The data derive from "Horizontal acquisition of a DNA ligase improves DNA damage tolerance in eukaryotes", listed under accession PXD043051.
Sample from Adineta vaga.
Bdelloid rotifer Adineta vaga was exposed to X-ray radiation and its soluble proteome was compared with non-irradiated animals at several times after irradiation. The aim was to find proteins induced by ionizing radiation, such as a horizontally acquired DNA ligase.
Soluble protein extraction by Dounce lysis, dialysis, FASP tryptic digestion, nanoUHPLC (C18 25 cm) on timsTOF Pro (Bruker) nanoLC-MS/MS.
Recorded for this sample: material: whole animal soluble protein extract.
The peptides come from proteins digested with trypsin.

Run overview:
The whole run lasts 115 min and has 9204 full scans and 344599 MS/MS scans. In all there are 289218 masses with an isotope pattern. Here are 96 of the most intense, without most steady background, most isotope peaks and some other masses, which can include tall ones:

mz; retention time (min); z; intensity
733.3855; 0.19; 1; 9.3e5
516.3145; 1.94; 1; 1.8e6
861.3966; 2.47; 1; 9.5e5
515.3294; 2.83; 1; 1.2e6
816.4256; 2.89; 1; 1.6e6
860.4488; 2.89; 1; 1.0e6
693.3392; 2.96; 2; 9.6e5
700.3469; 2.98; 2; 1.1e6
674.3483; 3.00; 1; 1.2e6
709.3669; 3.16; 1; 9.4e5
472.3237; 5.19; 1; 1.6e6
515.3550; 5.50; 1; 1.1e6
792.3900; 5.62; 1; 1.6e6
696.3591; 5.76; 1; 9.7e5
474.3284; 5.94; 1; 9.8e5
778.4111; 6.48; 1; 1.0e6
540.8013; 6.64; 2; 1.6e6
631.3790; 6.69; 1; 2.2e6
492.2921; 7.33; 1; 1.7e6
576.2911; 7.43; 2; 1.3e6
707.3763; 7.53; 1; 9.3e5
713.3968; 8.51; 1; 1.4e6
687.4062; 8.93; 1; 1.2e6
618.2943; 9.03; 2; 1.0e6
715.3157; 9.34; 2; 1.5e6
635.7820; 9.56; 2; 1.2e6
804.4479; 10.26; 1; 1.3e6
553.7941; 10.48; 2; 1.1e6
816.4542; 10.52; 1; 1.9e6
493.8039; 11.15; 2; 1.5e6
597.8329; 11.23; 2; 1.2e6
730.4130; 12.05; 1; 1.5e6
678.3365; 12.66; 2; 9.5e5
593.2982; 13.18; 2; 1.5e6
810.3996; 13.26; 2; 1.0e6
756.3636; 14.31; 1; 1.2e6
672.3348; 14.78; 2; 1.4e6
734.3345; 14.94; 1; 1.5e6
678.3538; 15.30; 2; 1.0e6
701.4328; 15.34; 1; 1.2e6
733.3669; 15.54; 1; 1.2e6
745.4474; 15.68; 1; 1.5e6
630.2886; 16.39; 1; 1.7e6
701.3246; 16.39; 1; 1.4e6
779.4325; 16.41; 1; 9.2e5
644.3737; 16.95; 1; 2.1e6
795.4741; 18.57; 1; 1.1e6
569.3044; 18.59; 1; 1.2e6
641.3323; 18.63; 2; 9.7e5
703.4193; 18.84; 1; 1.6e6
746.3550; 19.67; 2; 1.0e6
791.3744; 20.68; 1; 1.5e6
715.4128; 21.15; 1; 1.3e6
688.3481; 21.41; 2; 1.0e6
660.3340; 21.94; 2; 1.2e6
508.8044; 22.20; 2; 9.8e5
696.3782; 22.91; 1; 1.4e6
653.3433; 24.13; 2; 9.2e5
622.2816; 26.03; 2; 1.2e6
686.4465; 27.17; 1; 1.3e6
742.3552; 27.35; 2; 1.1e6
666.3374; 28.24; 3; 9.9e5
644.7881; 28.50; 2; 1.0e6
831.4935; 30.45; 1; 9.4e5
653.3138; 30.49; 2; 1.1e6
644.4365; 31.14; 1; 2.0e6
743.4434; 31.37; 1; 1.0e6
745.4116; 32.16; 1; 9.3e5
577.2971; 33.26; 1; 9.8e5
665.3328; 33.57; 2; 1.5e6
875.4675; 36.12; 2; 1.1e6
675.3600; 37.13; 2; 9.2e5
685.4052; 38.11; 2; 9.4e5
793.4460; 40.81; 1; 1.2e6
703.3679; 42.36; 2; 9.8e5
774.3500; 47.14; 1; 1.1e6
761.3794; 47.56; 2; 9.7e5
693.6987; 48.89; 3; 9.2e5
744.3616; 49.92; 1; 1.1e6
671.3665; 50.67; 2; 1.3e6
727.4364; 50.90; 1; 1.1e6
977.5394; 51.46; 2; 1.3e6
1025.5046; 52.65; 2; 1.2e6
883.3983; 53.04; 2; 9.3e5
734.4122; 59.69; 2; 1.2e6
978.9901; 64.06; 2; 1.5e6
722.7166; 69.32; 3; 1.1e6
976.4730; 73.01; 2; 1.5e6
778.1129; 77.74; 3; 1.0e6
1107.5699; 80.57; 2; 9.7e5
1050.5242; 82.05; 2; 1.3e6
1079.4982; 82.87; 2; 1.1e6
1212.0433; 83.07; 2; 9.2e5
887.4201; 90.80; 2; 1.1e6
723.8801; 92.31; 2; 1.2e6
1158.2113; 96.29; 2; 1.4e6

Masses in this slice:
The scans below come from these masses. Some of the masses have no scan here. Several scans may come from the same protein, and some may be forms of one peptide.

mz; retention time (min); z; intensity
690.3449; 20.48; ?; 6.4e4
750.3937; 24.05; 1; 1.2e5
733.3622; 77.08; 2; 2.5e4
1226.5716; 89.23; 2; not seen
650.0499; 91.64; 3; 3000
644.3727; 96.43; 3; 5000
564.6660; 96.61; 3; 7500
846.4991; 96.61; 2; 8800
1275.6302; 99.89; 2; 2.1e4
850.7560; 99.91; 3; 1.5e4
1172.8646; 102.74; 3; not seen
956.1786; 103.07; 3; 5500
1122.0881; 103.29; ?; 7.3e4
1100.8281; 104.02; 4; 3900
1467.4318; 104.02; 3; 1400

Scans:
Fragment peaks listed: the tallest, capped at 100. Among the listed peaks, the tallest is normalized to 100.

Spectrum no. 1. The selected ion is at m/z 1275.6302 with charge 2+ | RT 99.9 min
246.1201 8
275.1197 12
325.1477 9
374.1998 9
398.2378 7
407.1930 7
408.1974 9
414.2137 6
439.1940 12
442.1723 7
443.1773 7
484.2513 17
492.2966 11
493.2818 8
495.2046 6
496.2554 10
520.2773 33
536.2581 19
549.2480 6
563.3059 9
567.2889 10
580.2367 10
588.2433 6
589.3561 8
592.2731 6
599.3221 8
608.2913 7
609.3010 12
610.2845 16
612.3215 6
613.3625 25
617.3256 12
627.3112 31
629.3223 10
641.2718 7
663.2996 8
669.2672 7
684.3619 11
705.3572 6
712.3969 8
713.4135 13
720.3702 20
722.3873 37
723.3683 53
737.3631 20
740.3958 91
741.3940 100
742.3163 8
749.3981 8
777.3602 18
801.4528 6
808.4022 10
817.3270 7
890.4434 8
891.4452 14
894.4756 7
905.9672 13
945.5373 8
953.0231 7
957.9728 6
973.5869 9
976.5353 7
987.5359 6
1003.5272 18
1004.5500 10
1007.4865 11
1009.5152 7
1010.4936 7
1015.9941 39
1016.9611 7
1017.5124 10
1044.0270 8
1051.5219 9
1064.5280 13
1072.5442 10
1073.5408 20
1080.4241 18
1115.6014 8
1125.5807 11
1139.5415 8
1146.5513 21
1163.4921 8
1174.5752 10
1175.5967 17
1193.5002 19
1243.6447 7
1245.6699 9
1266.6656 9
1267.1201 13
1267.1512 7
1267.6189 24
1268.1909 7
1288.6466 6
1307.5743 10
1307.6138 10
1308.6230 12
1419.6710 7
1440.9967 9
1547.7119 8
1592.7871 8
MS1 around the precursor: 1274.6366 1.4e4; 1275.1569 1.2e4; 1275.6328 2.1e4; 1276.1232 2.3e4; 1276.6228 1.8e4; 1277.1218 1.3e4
Potential peptides:
- TTGFVPC(pam)LIQIILNEQC(cam)DMGAR [0.40]
Protein: Importin N-terminal domain-containing protein (EDS130_LOCUS15384, A0A814HJE5, Adineta ricciae), if the peptide is right
Identified fragments: 549.25 [y5] | 1080.42 [y9] | 1193.50 [y10] | 1419.67 [y12] | 1547.71 [y13] | 1072.54 [y18(2+)] | 1174.58 [y20(2+)] | 407.19 [b4] | 777.36 [b7] | 890.44 [b8] | 1003.53 [b9] | 1267.12 [p-17(2+)] | 1267.62 [p-17(2+)+i]

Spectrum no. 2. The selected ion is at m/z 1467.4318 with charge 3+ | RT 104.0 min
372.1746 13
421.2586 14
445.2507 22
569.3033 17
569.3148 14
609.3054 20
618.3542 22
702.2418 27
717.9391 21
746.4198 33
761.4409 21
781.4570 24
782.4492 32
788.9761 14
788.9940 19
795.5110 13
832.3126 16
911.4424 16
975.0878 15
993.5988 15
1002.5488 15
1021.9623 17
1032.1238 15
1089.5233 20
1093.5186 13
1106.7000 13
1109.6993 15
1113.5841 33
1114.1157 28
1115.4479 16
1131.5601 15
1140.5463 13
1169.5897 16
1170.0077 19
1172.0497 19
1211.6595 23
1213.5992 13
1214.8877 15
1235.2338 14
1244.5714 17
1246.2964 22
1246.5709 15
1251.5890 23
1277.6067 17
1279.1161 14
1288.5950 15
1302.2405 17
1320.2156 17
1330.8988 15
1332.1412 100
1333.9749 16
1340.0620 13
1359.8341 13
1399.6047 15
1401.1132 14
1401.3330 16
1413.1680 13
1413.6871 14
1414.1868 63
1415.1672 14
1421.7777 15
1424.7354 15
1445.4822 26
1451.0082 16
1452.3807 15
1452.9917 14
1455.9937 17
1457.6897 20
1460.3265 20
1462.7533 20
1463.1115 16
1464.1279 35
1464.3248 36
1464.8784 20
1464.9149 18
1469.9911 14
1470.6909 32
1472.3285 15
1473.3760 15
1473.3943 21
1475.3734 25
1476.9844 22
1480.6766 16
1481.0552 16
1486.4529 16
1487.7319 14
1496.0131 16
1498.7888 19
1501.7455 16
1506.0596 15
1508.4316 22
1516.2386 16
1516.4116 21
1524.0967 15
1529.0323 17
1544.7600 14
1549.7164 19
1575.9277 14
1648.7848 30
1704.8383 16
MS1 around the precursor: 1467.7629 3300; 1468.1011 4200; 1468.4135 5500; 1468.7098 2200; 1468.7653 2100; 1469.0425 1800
Potential peptides:
- IVQNNIVVLIQDIIYPLLC(cam)INDDDIELFNDEPVEFVR [0.90]
Protein: a variant or close relative of Importin N-terminal domain-containing protein (EDS130_LOCUS15384, A0A814HJE5, Adineta ricciae)
Identified fragments: 421.26 [y3] | 746.42 [y6] | 1251.59 [y10] | 1170.01 [y19(2+)] | 1413.17 [y23(2+)] | 569.30 [b5] | 781.46 [b7] | 993.60 [b9] | 1106.70 [b10] | 1575.93 [b14] | 1704.84 [y14-17]

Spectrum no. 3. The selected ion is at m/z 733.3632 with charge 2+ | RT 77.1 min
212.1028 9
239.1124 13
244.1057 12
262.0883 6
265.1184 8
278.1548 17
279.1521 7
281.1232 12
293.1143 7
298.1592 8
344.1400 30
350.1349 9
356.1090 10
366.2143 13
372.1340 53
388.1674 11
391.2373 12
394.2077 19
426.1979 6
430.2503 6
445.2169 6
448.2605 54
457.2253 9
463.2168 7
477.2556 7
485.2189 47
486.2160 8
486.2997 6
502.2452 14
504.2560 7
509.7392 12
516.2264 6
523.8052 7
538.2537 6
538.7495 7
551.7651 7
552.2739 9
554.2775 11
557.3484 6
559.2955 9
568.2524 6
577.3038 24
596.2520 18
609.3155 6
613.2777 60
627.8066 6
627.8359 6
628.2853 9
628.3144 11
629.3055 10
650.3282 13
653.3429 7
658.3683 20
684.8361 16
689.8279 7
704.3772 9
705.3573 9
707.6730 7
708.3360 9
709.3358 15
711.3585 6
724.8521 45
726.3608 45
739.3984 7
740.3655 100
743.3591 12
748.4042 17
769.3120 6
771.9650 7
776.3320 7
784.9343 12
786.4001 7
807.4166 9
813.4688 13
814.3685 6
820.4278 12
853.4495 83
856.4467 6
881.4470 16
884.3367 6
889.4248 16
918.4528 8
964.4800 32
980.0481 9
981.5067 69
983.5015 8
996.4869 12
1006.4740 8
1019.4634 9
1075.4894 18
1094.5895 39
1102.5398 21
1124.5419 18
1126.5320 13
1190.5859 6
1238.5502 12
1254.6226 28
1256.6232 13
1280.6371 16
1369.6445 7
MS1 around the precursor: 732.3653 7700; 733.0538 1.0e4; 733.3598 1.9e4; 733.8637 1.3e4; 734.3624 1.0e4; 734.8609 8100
Potential peptides:
- PNC(cam)IQIYEGLMK [0.99]
Protein: a variant or close relative of Importin N-terminal domain-containing protein (EDS130_LOCUS15384, A0A814HJE5, Adineta ricciae)
Identified fragments: 278.15 [y2] | 391.24 [y3] | 448.26 [y4] | 577.30 [y5] | 740.37 [y6] | 853.45 [y7] | 981.51 [y8] | 1094.59 [y9] | 1254.62 [y10] | 684.84 [y11(2+)] | 212.10 [b2] | 372.13 [b3] | 485.22 [b4] | 613.28 [b5] | 726.36 [b6] | 889.42 [b7] | 1075.49 [b9] | 430.25 [y4-18] | 559.30 [y5-18] | 964.48 [y8-17] | 596.25 [b5-17] | 709.34 [b6-17] | 344.14 [a3] | 457.23 [a4] | 724.85 [p-17(2+)] | 265.12 [int(YE-28)] | 293.11 [int(YE)] | 350.13 [int(YEG)] | 388.17 [int(NC(cam)I)] | 463.22 [int(IYEG)] | 516.23 [int(NC(cam)IQ)]

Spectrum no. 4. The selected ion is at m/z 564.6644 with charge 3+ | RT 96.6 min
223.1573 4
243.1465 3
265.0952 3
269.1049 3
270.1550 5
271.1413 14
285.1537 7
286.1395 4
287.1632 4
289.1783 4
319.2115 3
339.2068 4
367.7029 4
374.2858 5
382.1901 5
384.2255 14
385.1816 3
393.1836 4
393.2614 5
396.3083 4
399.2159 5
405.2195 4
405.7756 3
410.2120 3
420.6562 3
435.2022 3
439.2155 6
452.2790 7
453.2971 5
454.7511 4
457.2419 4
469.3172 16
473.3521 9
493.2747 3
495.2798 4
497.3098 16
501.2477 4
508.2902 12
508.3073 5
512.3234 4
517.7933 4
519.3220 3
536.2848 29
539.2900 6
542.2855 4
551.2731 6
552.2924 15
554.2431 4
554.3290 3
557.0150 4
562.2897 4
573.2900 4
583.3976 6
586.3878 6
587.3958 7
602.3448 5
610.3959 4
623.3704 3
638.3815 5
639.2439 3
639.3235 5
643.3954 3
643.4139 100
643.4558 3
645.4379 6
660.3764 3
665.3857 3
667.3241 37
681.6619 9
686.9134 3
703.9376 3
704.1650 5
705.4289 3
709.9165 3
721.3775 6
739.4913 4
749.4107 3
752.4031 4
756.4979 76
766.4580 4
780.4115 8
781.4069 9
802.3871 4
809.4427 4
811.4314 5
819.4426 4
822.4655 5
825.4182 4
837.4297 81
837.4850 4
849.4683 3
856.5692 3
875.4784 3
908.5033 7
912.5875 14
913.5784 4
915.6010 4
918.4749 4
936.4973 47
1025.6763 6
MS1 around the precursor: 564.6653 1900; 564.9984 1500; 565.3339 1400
Potential peptides:
- DGILHMLGVIGNVLIK [0.99]
Protein: a variant or close relative of Importin N-terminal domain-containing protein (EDS130_LOCUS15384, A0A814HJE5, Adineta ricciae)
Identified fragments: 586.39 [y5] | 643.41 [y6] | 756.50 [y7] | 912.59 [y9] | 1025.68 [y10] | 703.94 [y13(2+)] | 286.14 [b3] | 536.28 [b5] | 667.32 [b6] | 780.41 [b7] | 837.43 [b8] | 936.50 [b9] | 410.21 [b8-18(2+)] | 508.29 [a5] | 908.50 [a9] | 269.10 [int(HM)] | 271.14 [int(GNV)] | 285.15 [int(IGN)] | 382.19 [int(LHM)] | 384.23 [int(VIGN)] | 439.22 [int(HMLG)]

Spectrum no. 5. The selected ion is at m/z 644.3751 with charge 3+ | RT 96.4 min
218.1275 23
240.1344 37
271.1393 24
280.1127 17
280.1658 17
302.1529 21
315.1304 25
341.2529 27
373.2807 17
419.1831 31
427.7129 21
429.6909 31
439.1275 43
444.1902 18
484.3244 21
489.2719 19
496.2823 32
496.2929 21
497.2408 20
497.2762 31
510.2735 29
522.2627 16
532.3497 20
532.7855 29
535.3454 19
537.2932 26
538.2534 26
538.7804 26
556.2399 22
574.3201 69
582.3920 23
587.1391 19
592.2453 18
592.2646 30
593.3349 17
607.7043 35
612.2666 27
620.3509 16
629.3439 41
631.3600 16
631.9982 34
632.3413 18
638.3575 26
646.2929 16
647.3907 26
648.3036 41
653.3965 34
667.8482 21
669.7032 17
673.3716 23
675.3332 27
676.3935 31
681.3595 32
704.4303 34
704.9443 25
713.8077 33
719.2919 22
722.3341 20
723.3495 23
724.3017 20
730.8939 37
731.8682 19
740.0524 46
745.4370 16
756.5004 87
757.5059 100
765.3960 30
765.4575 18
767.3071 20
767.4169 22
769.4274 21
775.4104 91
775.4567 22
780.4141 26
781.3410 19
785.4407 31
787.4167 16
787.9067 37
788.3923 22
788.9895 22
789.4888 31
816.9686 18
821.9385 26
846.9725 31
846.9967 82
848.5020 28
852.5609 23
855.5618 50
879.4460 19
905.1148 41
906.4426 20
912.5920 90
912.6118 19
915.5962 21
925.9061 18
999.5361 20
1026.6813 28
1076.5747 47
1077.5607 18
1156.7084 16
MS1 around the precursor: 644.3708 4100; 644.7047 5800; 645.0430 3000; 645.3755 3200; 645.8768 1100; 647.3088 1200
Against scan 4, this peptide measures about 239.13 Da heavier. The peaks in common include that scan's y7 and y9. Moved by the same mass: scan 4's b5 to 775.41 (b7 here), b6 to 906.44 (b8 here), b8 to 1076.57 (b10 here).
Potential peptides:
- (pyro)-QKDGILHMLGVIGNVLIK [0.99]
Protein: a variant or close relative of Importin N-terminal domain-containing protein (EDS130_LOCUS15384, A0A814HJE5, Adineta ricciae)
Identified fragments: 373.28 [y3] | 756.50 [y7] | 855.56 [y8] | 912.59 [y9] | 1156.71 [y11] | 647.39 [y12(2+)] | 788.99 [y15(2+)] | 240.13 [b2] | 638.36 [b6] | 775.41 [b7] | 906.44 [b8] | 510.27 [b9(2+)] | 1076.57 [b10] | 538.78 [b10(2+)] | 673.37 [b13(2+)] | 620.35 [b6-18] | 271.14 [int(GNV)] | 302.15 [int(MLG)] | 789.49 [y15(2+)+i]

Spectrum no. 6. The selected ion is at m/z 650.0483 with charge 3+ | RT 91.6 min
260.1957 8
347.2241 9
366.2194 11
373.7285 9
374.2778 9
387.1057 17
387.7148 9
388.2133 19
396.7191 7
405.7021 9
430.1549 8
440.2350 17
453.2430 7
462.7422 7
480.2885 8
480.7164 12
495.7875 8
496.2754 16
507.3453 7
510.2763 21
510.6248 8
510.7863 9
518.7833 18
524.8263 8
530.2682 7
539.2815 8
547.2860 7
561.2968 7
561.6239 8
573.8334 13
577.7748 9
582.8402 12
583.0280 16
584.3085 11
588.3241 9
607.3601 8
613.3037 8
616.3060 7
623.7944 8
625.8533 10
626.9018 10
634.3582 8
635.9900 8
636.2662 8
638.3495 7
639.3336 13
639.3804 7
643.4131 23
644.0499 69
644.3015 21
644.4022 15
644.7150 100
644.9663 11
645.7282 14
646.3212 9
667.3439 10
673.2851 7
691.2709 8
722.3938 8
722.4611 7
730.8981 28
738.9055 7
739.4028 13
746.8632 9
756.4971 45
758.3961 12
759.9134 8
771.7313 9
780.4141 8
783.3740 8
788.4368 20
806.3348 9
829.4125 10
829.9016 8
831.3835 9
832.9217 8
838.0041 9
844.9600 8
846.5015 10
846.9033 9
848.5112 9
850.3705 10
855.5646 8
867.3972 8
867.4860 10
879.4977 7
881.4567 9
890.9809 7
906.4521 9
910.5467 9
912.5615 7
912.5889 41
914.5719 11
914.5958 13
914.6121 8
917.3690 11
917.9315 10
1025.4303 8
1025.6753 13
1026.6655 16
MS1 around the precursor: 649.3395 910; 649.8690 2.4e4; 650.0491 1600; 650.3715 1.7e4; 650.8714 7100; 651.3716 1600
Compared with scan 5, the neutral mass is about 17.02 Da heavier. The peaks in common include that scan's y7, y8 and y9. Shifted by that mass, divided by the ion's charge: scan 5's b9(2+) to 518.78, b10(2+) to 547.29.
Potential peptides:
- QKDGILHMLGVIGNVLIK [0.99]
Protein: a variant or close relative of Importin N-terminal domain-containing protein (EDS130_LOCUS15384, A0A814HJE5, Adineta ricciae)
Identified fragments: 260.20 [y2] | 643.41 [y6] | 756.50 [y7] | 855.56 [y8] | 912.59 [y9] | 1025.68 [y10] | 846.50 [y16(2+)] | 910.55 [y17(2+)] | 396.72 [b7(2+)] | 518.78 [b9(2+)] | 547.29 [b10(2+)] | 738.91 [b14(2+)] | 788.44 [b15(2+)] | 638.35 [b6-17] | 387.71 [b7-18(2+)] | 388.21 [b7-17(2+)] | 906.45 [b8-17] | 453.24 [b8-18(2+)] | 510.28 [b9-17(2+)] | 588.32 [b11-17(2+)] | 644.05 [p-18(3+)] | 739.40 [b14(2+)+i]

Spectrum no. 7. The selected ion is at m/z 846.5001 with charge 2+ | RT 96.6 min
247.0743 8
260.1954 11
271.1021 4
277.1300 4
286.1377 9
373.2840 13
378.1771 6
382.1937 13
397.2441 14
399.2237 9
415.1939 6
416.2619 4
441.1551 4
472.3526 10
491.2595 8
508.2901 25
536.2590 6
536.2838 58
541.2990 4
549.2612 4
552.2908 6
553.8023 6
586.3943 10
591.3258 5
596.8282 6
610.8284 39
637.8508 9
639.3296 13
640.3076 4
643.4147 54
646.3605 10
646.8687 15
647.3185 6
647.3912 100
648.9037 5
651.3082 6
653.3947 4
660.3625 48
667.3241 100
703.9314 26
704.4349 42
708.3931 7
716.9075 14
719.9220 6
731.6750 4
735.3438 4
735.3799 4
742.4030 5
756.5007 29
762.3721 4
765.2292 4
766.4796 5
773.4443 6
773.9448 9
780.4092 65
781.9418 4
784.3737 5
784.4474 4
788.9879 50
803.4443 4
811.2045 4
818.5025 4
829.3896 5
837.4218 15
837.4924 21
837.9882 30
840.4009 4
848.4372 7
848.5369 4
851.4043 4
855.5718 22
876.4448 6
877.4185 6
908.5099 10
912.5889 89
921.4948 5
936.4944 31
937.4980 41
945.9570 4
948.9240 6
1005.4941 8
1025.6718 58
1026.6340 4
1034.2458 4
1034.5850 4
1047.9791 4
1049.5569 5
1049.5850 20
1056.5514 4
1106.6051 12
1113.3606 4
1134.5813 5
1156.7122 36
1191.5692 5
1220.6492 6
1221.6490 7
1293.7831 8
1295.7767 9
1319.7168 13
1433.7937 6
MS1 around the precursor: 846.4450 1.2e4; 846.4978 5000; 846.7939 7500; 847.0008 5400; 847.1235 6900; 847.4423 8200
Same neutral mass as scan 4, at another charge and at about the same time. The peaks in common include that scan's b8, b9, y5, y6, y7, y9, y10 and y13(2+).
Potential peptides:
- DGILHMLGVIGNVLIK [0.99]
Protein: a variant or close relative of Importin N-terminal domain-containing protein (EDS130_LOCUS15384, A0A814HJE5, Adineta ricciae)
Identified fragments: 260.20 [y2] | 373.28 [y3] | 472.35 [y4] | 586.39 [y5] | 643.41 [y6] | 756.50 [y7] | 855.57 [y8] | 912.59 [y9] | 1025.67 [y10] | 1156.71 [y11] | 1293.78 [y12] | 647.39 [y12(2+)] | 703.93 [y13(2+)] | 788.99 [y15(2+)] | 286.14 [b3] | 399.22 [b4] | 536.28 [b5] | 667.32 [b6] | 780.41 [b7] | 837.42 [b8] | 936.49 [b9] | 1049.59 [b10] | 1106.61 [b11] | 553.80 [b11(2+)] | 1220.65 [b12] | 610.83 [b12(2+)] | 1319.72 [b13] | 660.36 [b13(2+)] | 716.91 [b14(2+)] | 773.44 [b15(2+)] | 708.39 [b14-17(2+)] | 508.29 [a5] | 639.33 [a6] | 908.51 [a9] | 837.49 [p-18(2+)] | 837.99 [p-17(2+)] | 382.19 [int(LHM)] | 704.43 [y13(2+)+i] | 773.94 [b15(2+)+i] | 1221.65 [b12+i]

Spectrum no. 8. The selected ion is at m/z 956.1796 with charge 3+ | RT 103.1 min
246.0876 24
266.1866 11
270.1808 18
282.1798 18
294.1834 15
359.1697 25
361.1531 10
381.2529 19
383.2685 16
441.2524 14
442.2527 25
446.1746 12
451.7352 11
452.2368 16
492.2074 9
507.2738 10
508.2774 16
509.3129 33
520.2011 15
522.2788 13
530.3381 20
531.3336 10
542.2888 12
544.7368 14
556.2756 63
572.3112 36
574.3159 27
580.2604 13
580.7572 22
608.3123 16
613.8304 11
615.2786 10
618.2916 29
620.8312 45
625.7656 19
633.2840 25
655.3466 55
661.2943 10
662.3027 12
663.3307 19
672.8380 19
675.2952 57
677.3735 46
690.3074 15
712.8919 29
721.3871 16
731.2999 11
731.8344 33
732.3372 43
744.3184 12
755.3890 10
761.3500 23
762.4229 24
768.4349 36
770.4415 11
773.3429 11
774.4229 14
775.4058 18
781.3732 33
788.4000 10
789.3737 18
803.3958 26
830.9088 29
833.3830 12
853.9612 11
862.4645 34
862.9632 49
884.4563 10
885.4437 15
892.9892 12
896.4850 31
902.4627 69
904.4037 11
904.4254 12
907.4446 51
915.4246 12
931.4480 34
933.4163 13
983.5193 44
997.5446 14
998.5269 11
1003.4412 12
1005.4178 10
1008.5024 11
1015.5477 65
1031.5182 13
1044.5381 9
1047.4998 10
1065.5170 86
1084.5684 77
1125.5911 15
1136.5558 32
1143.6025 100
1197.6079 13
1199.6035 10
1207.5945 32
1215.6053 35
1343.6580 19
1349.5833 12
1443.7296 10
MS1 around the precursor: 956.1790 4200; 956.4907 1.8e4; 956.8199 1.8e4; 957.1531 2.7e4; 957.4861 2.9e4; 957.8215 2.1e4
Potential peptides:
- IVGLFDQELQPIAVQMTSQLVDFFK [0.99]
Protein: a variant or close relative of Importin N-terminal domain-containing protein (EDS130_LOCUS15384, A0A814HJE5, Adineta ricciae)
Identified fragments: 294.18 [y2] | 441.25 [y3] | 556.28 [y4] | 655.35 [y5] | 768.43 [y6] | 896.49 [y7] | 983.52 [y8] | 1084.57 [y9] | 1215.61 [y10] | 608.31 [y10(2+)] | 1343.66 [y11] | 862.46 [y15(2+)] | 270.18 [b3] | 383.27 [b4] | 530.34 [b5] | 902.46 [b8] | 1015.55 [b9] | 1143.60 [b10] | 1197.61 [y10-18] | 663.33 [y11-18(2+)] | 853.96 [y15-17(2+)] | 884.46 [b8-18] | 885.44 [b8-17] | 997.54 [b9-18] | 998.53 [b9-17] | 1125.59 [b10-18] | 282.18 [int(PIA)] | 361.15 [int(QMT)] | 381.25 [int(PIAV)] | 509.31 [int(PIAVQ)] | 520.20 [int(FDQE)] | 862.96 [y15(2+)+i]

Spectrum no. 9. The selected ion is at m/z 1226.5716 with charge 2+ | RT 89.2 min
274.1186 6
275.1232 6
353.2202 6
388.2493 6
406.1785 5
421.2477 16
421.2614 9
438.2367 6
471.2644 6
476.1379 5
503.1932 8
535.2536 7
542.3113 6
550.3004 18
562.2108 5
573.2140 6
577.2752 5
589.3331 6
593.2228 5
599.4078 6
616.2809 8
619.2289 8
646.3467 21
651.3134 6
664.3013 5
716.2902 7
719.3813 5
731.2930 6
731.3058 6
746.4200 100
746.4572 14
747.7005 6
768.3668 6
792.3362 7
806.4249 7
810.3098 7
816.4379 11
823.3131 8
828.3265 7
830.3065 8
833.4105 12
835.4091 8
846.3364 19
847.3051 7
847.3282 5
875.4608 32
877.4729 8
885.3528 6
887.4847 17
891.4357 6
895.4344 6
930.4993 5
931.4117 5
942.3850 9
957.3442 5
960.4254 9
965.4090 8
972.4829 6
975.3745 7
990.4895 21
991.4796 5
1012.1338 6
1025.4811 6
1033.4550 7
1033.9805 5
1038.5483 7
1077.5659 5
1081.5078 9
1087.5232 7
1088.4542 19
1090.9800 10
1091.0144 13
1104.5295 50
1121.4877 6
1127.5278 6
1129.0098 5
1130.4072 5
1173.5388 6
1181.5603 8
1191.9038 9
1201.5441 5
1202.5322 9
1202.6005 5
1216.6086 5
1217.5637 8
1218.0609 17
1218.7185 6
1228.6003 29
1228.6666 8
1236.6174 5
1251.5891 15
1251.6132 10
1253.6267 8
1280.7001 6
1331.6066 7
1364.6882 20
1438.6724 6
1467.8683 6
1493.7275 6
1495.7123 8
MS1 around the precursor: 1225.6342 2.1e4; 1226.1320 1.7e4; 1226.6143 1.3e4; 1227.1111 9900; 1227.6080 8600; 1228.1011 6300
Relative to scan 2, this peptide measures about 1948.14 Da lighter. Recurring here: that scan's y3, y6 and y10.
Potential peptides:
- LC(cam)INDDDIELFNDEPVEFVR [0.99]
Protein: a variant or close relative of Importin N-terminal domain-containing protein (EDS130_LOCUS15384, A0A814HJE5, Adineta ricciae)
Identified fragments: 421.26 [y3] | 550.30 [y4] | 746.42 [y6] | 875.46 [y7] | 990.49 [y8] | 1104.53 [y9] | 1251.59 [y10] | 1364.69 [y11] | 1493.73 [y12] | 1033.46 [y17(2+)] | 274.12 [b2] | 616.28 [b5] | 731.31 [b6] | 846.34 [b7] | 1088.45 [b9] | 1201.54 [b10] | 972.48 [y8-18] | 1087.52 [y9-17] | 1081.51 [y18-17(2+)] | 828.33 [b7-18] | 942.39 [b8-17] | 1331.61 [b11-17] | 1173.54 [a10] | 1217.56 [p-18(2+)] | 1218.06 [p-17(2+)] | 503.19 [int(C(cam)IND)]

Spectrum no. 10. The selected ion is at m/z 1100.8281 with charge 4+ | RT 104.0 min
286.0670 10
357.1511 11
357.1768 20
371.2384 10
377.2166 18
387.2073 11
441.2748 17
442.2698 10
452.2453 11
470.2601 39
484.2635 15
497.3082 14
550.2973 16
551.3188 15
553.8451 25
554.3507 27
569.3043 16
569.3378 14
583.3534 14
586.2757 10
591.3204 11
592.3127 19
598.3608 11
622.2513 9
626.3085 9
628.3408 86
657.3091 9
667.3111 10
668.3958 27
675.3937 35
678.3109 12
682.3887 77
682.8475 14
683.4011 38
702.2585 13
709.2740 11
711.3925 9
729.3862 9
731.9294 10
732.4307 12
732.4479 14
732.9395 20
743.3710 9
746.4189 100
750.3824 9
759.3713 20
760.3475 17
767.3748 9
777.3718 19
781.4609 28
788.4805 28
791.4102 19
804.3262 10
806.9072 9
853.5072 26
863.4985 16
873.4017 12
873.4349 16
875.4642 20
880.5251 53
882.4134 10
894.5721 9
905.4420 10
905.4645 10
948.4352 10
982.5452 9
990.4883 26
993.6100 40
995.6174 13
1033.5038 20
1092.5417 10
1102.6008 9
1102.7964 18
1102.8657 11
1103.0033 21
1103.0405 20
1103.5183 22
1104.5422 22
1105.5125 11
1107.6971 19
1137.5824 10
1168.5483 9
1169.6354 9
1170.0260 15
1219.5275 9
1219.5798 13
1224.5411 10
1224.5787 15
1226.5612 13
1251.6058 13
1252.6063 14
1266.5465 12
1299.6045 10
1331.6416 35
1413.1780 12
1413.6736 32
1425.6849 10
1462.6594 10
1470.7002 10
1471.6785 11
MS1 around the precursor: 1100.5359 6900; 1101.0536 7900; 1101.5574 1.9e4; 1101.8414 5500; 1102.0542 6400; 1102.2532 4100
The same neutral mass as scan 2, at another charge and at about the same time. Shared peaks include that scan's b5, b7, b9, y6, y10, y19(2+) and y23(2+).
Potential peptides:
- IVQNNIVVLIQDIIYPLLC(cam)INDDDIELFNDEPVEFVR [0.90]
Protein: a variant or close relative of Importin N-terminal domain-containing protein (EDS130_LOCUS15384, A0A814HJE5, Adineta ricciae)
Identified fragments: 550.30 [y4] | 746.42 [y6] | 875.46 [y7] | 990.49 [y8] | 1104.54 [y9] | 1251.61 [y10] | 626.31 [y10(2+)] | 682.85 [y11(2+)] | 1170.03 [y19(2+)] | 1226.56 [y20(2+)] | 1331.64 [y22(2+)] | 1413.18 [y23(2+)] | 569.30 [b5] | 682.39 [b6] | 781.46 [b7] | 880.53 [b8] | 993.61 [b9] | 729.39 [y6-17] | 863.50 [b8-17] | 357.15 [int(QNN)] | 357.18 [int(IQD)] | 387.21 [int(LLC(cam))] | 470.26 [int(LIQD)] | 1252.61 [y10+i] | 1413.67 [y23(2+)+i]

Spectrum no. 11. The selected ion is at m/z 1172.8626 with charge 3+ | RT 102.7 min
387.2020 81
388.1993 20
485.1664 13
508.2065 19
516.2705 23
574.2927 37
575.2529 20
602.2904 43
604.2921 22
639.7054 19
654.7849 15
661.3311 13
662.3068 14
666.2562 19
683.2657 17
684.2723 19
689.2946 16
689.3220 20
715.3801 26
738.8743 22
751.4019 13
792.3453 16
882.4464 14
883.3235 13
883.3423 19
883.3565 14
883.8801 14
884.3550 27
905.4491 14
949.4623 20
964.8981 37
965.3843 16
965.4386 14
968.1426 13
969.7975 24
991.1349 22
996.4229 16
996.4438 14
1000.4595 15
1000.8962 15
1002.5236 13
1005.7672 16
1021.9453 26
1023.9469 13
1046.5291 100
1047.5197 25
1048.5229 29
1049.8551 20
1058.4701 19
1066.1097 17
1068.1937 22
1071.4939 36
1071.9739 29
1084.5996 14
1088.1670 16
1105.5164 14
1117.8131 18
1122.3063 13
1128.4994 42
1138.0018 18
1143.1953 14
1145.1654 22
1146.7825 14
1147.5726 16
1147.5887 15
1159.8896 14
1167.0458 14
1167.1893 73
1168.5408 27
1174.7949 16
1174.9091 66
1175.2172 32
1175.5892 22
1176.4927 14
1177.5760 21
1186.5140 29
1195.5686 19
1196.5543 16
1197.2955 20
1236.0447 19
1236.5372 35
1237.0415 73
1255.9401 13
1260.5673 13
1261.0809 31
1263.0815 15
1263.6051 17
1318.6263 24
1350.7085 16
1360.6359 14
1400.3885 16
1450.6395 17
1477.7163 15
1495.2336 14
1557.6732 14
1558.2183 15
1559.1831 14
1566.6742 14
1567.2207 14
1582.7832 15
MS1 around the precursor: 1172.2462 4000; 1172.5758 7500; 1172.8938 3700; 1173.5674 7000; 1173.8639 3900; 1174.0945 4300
Potential peptides:
- DAADYFAEIMNC(cam)LHNYIVNDTPSFLSQPDR [0.90]
Protein: a variant or close relative of Importin N-terminal domain-containing protein (EDS130_LOCUS15384, A0A814HJE5, Adineta ricciae)
Identified fragments: 387.20 [y3] | 602.29 [y5] | 715.38 [y6] | 949.46 [y8] | 1046.53 [y9] | 1147.57 [y10] | 574.29 [y10(2+)] | 1195.57 [y20(2+)] | 1261.08 [y21(2+)] | 683.27 [b6] | 883.34 [b8] | 996.42 [b9] | 883.36 [b15(2+)] | 964.90 [b16(2+)] | 1236.04 [b21(2+)] | 1176.49 [b20-18(2+)] | 1167.19 [p-17(3+)] | 1236.54 [b21(2+)+i] | 1237.04 [b21(2+)+2i]

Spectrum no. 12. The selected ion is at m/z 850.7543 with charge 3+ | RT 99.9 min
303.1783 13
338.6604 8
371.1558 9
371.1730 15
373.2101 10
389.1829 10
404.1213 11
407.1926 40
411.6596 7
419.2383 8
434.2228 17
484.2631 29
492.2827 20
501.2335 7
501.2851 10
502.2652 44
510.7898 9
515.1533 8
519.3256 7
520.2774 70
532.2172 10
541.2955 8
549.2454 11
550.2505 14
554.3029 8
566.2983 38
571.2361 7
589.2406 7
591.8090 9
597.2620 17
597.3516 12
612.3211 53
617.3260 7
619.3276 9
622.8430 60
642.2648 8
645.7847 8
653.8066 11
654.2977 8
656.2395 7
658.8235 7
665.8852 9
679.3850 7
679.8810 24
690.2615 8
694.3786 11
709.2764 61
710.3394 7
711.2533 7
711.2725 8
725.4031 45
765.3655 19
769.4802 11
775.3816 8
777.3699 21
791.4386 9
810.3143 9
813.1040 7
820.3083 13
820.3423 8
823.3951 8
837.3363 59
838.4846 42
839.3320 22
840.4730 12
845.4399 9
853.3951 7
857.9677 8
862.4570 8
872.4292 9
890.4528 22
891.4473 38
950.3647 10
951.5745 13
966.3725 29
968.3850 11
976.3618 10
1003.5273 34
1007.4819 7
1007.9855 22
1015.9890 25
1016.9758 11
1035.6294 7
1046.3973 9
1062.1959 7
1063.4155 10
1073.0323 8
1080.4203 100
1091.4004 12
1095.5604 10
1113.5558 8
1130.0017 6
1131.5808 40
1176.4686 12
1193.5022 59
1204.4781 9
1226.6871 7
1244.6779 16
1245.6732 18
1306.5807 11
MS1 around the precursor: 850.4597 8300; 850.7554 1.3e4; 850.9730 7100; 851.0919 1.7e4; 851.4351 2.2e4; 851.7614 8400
Potential peptides:
- TTGFVPC(pam)LIQIILNEQC(cam)DMGAR [0.70]
Protein: Importin N-terminal domain-containing protein (EDS130_LOCUS15384, A0A814HJE5, Adineta ricciae), if the peptide is right
Identified fragments: 303.18 [y3] | 434.22 [y4] | 549.25 [y5] | 709.28 [y6] | 837.34 [y7] | 966.37 [y8] | 1080.42 [y9] | 1193.50 [y10] | 597.26 [y10(2+)] | 1306.58 [y11] | 653.81 [y11(2+)] | 710.34 [y12(2+)] | 407.19 [b4] | 777.37 [b7] | 890.45 [b8] | 1003.53 [b9] | 1131.58 [b10] | 1244.68 [b11] | 532.22 [y5-17] | 820.31 [y7-17] | 1176.47 [y10-17] | 765.37 [y13-18(2+)] | 389.18 [b4-18] | 872.43 [b8-18] | 1113.56 [b10-18] | 371.17 [int(VPC(pam))] | 404.12 [int(QC(cam)D)] | 484.26 [int(VPC(pam)L)] | 1245.67 [b11+i]

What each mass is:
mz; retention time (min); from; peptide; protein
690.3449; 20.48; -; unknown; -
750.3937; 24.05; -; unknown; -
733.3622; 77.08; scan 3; PNC(cam)IQIYEGLMK; a variant or close relative of Importin N-terminal domain-containing protein (A0A814HJE5)
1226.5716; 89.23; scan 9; LC(cam)INDDDIELFNDEPVEFVR; a variant or close relative of Importin N-terminal domain-containing protein (A0A814HJE5)
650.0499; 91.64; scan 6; QKDGILHMLGVIGNVLIK; a variant or close relative of Importin N-terminal domain-containing protein (A0A814HJE5)
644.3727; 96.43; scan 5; (pyro)-QKDGILHMLGVIGNVLIK; a variant or close relative of Importin N-terminal domain-containing protein (A0A814HJE5)
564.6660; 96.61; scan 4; DGILHMLGVIGNVLIK; a variant or close relative of Importin N-terminal domain-containing protein (A0A814HJE5)
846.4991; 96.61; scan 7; DGILHMLGVIGNVLIK; a variant or close relative of Importin N-terminal domain-containing protein (A0A814HJE5)
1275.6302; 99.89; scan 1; TTGFVPC(pam)LIQIILNEQC(cam)DMGAR (only a guess); Importin N-terminal domain-containing protein (A0A814HJE5), if the peptide is right
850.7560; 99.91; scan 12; TTGFVPC(pam)LIQIILNEQC(cam)DMGAR (uncertain); Importin N-terminal domain-containing protein (A0A814HJE5), if the peptide is right
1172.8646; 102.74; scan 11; DAADYFAEIMNC(cam)LHNYIVNDTPSFLSQPDR; a variant or close relative of Importin N-terminal domain-containing protein (A0A814HJE5)
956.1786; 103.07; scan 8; IVGLFDQELQPIAVQMTSQLVDFFK; a variant or close relative of Importin N-terminal domain-containing protein (A0A814HJE5)
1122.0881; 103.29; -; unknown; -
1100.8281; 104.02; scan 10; IVQNNIVVLIQDIIYPLLC(cam)INDDDIELFNDEPVEFVR; a variant or close relative of Importin N-terminal domain-containing protein (A0A814HJE5)
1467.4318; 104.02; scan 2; IVQNNIVVLIQDIIYPLLC(cam)INDDDIELFNDEPVEFVR; a variant or close relative of Importin N-terminal domain-containing protein (A0A814HJE5)

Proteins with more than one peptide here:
- Scans 2, 3, 4, 5, 6, 7, 8, 9, 10 and 11: 7 peptides of Importin N-terminal domain-containing protein (EDS130_LOCUS15384, A0A814HJE5, Adineta ricciae) or of its close relatives. Scans 1 and 12 may belong here too.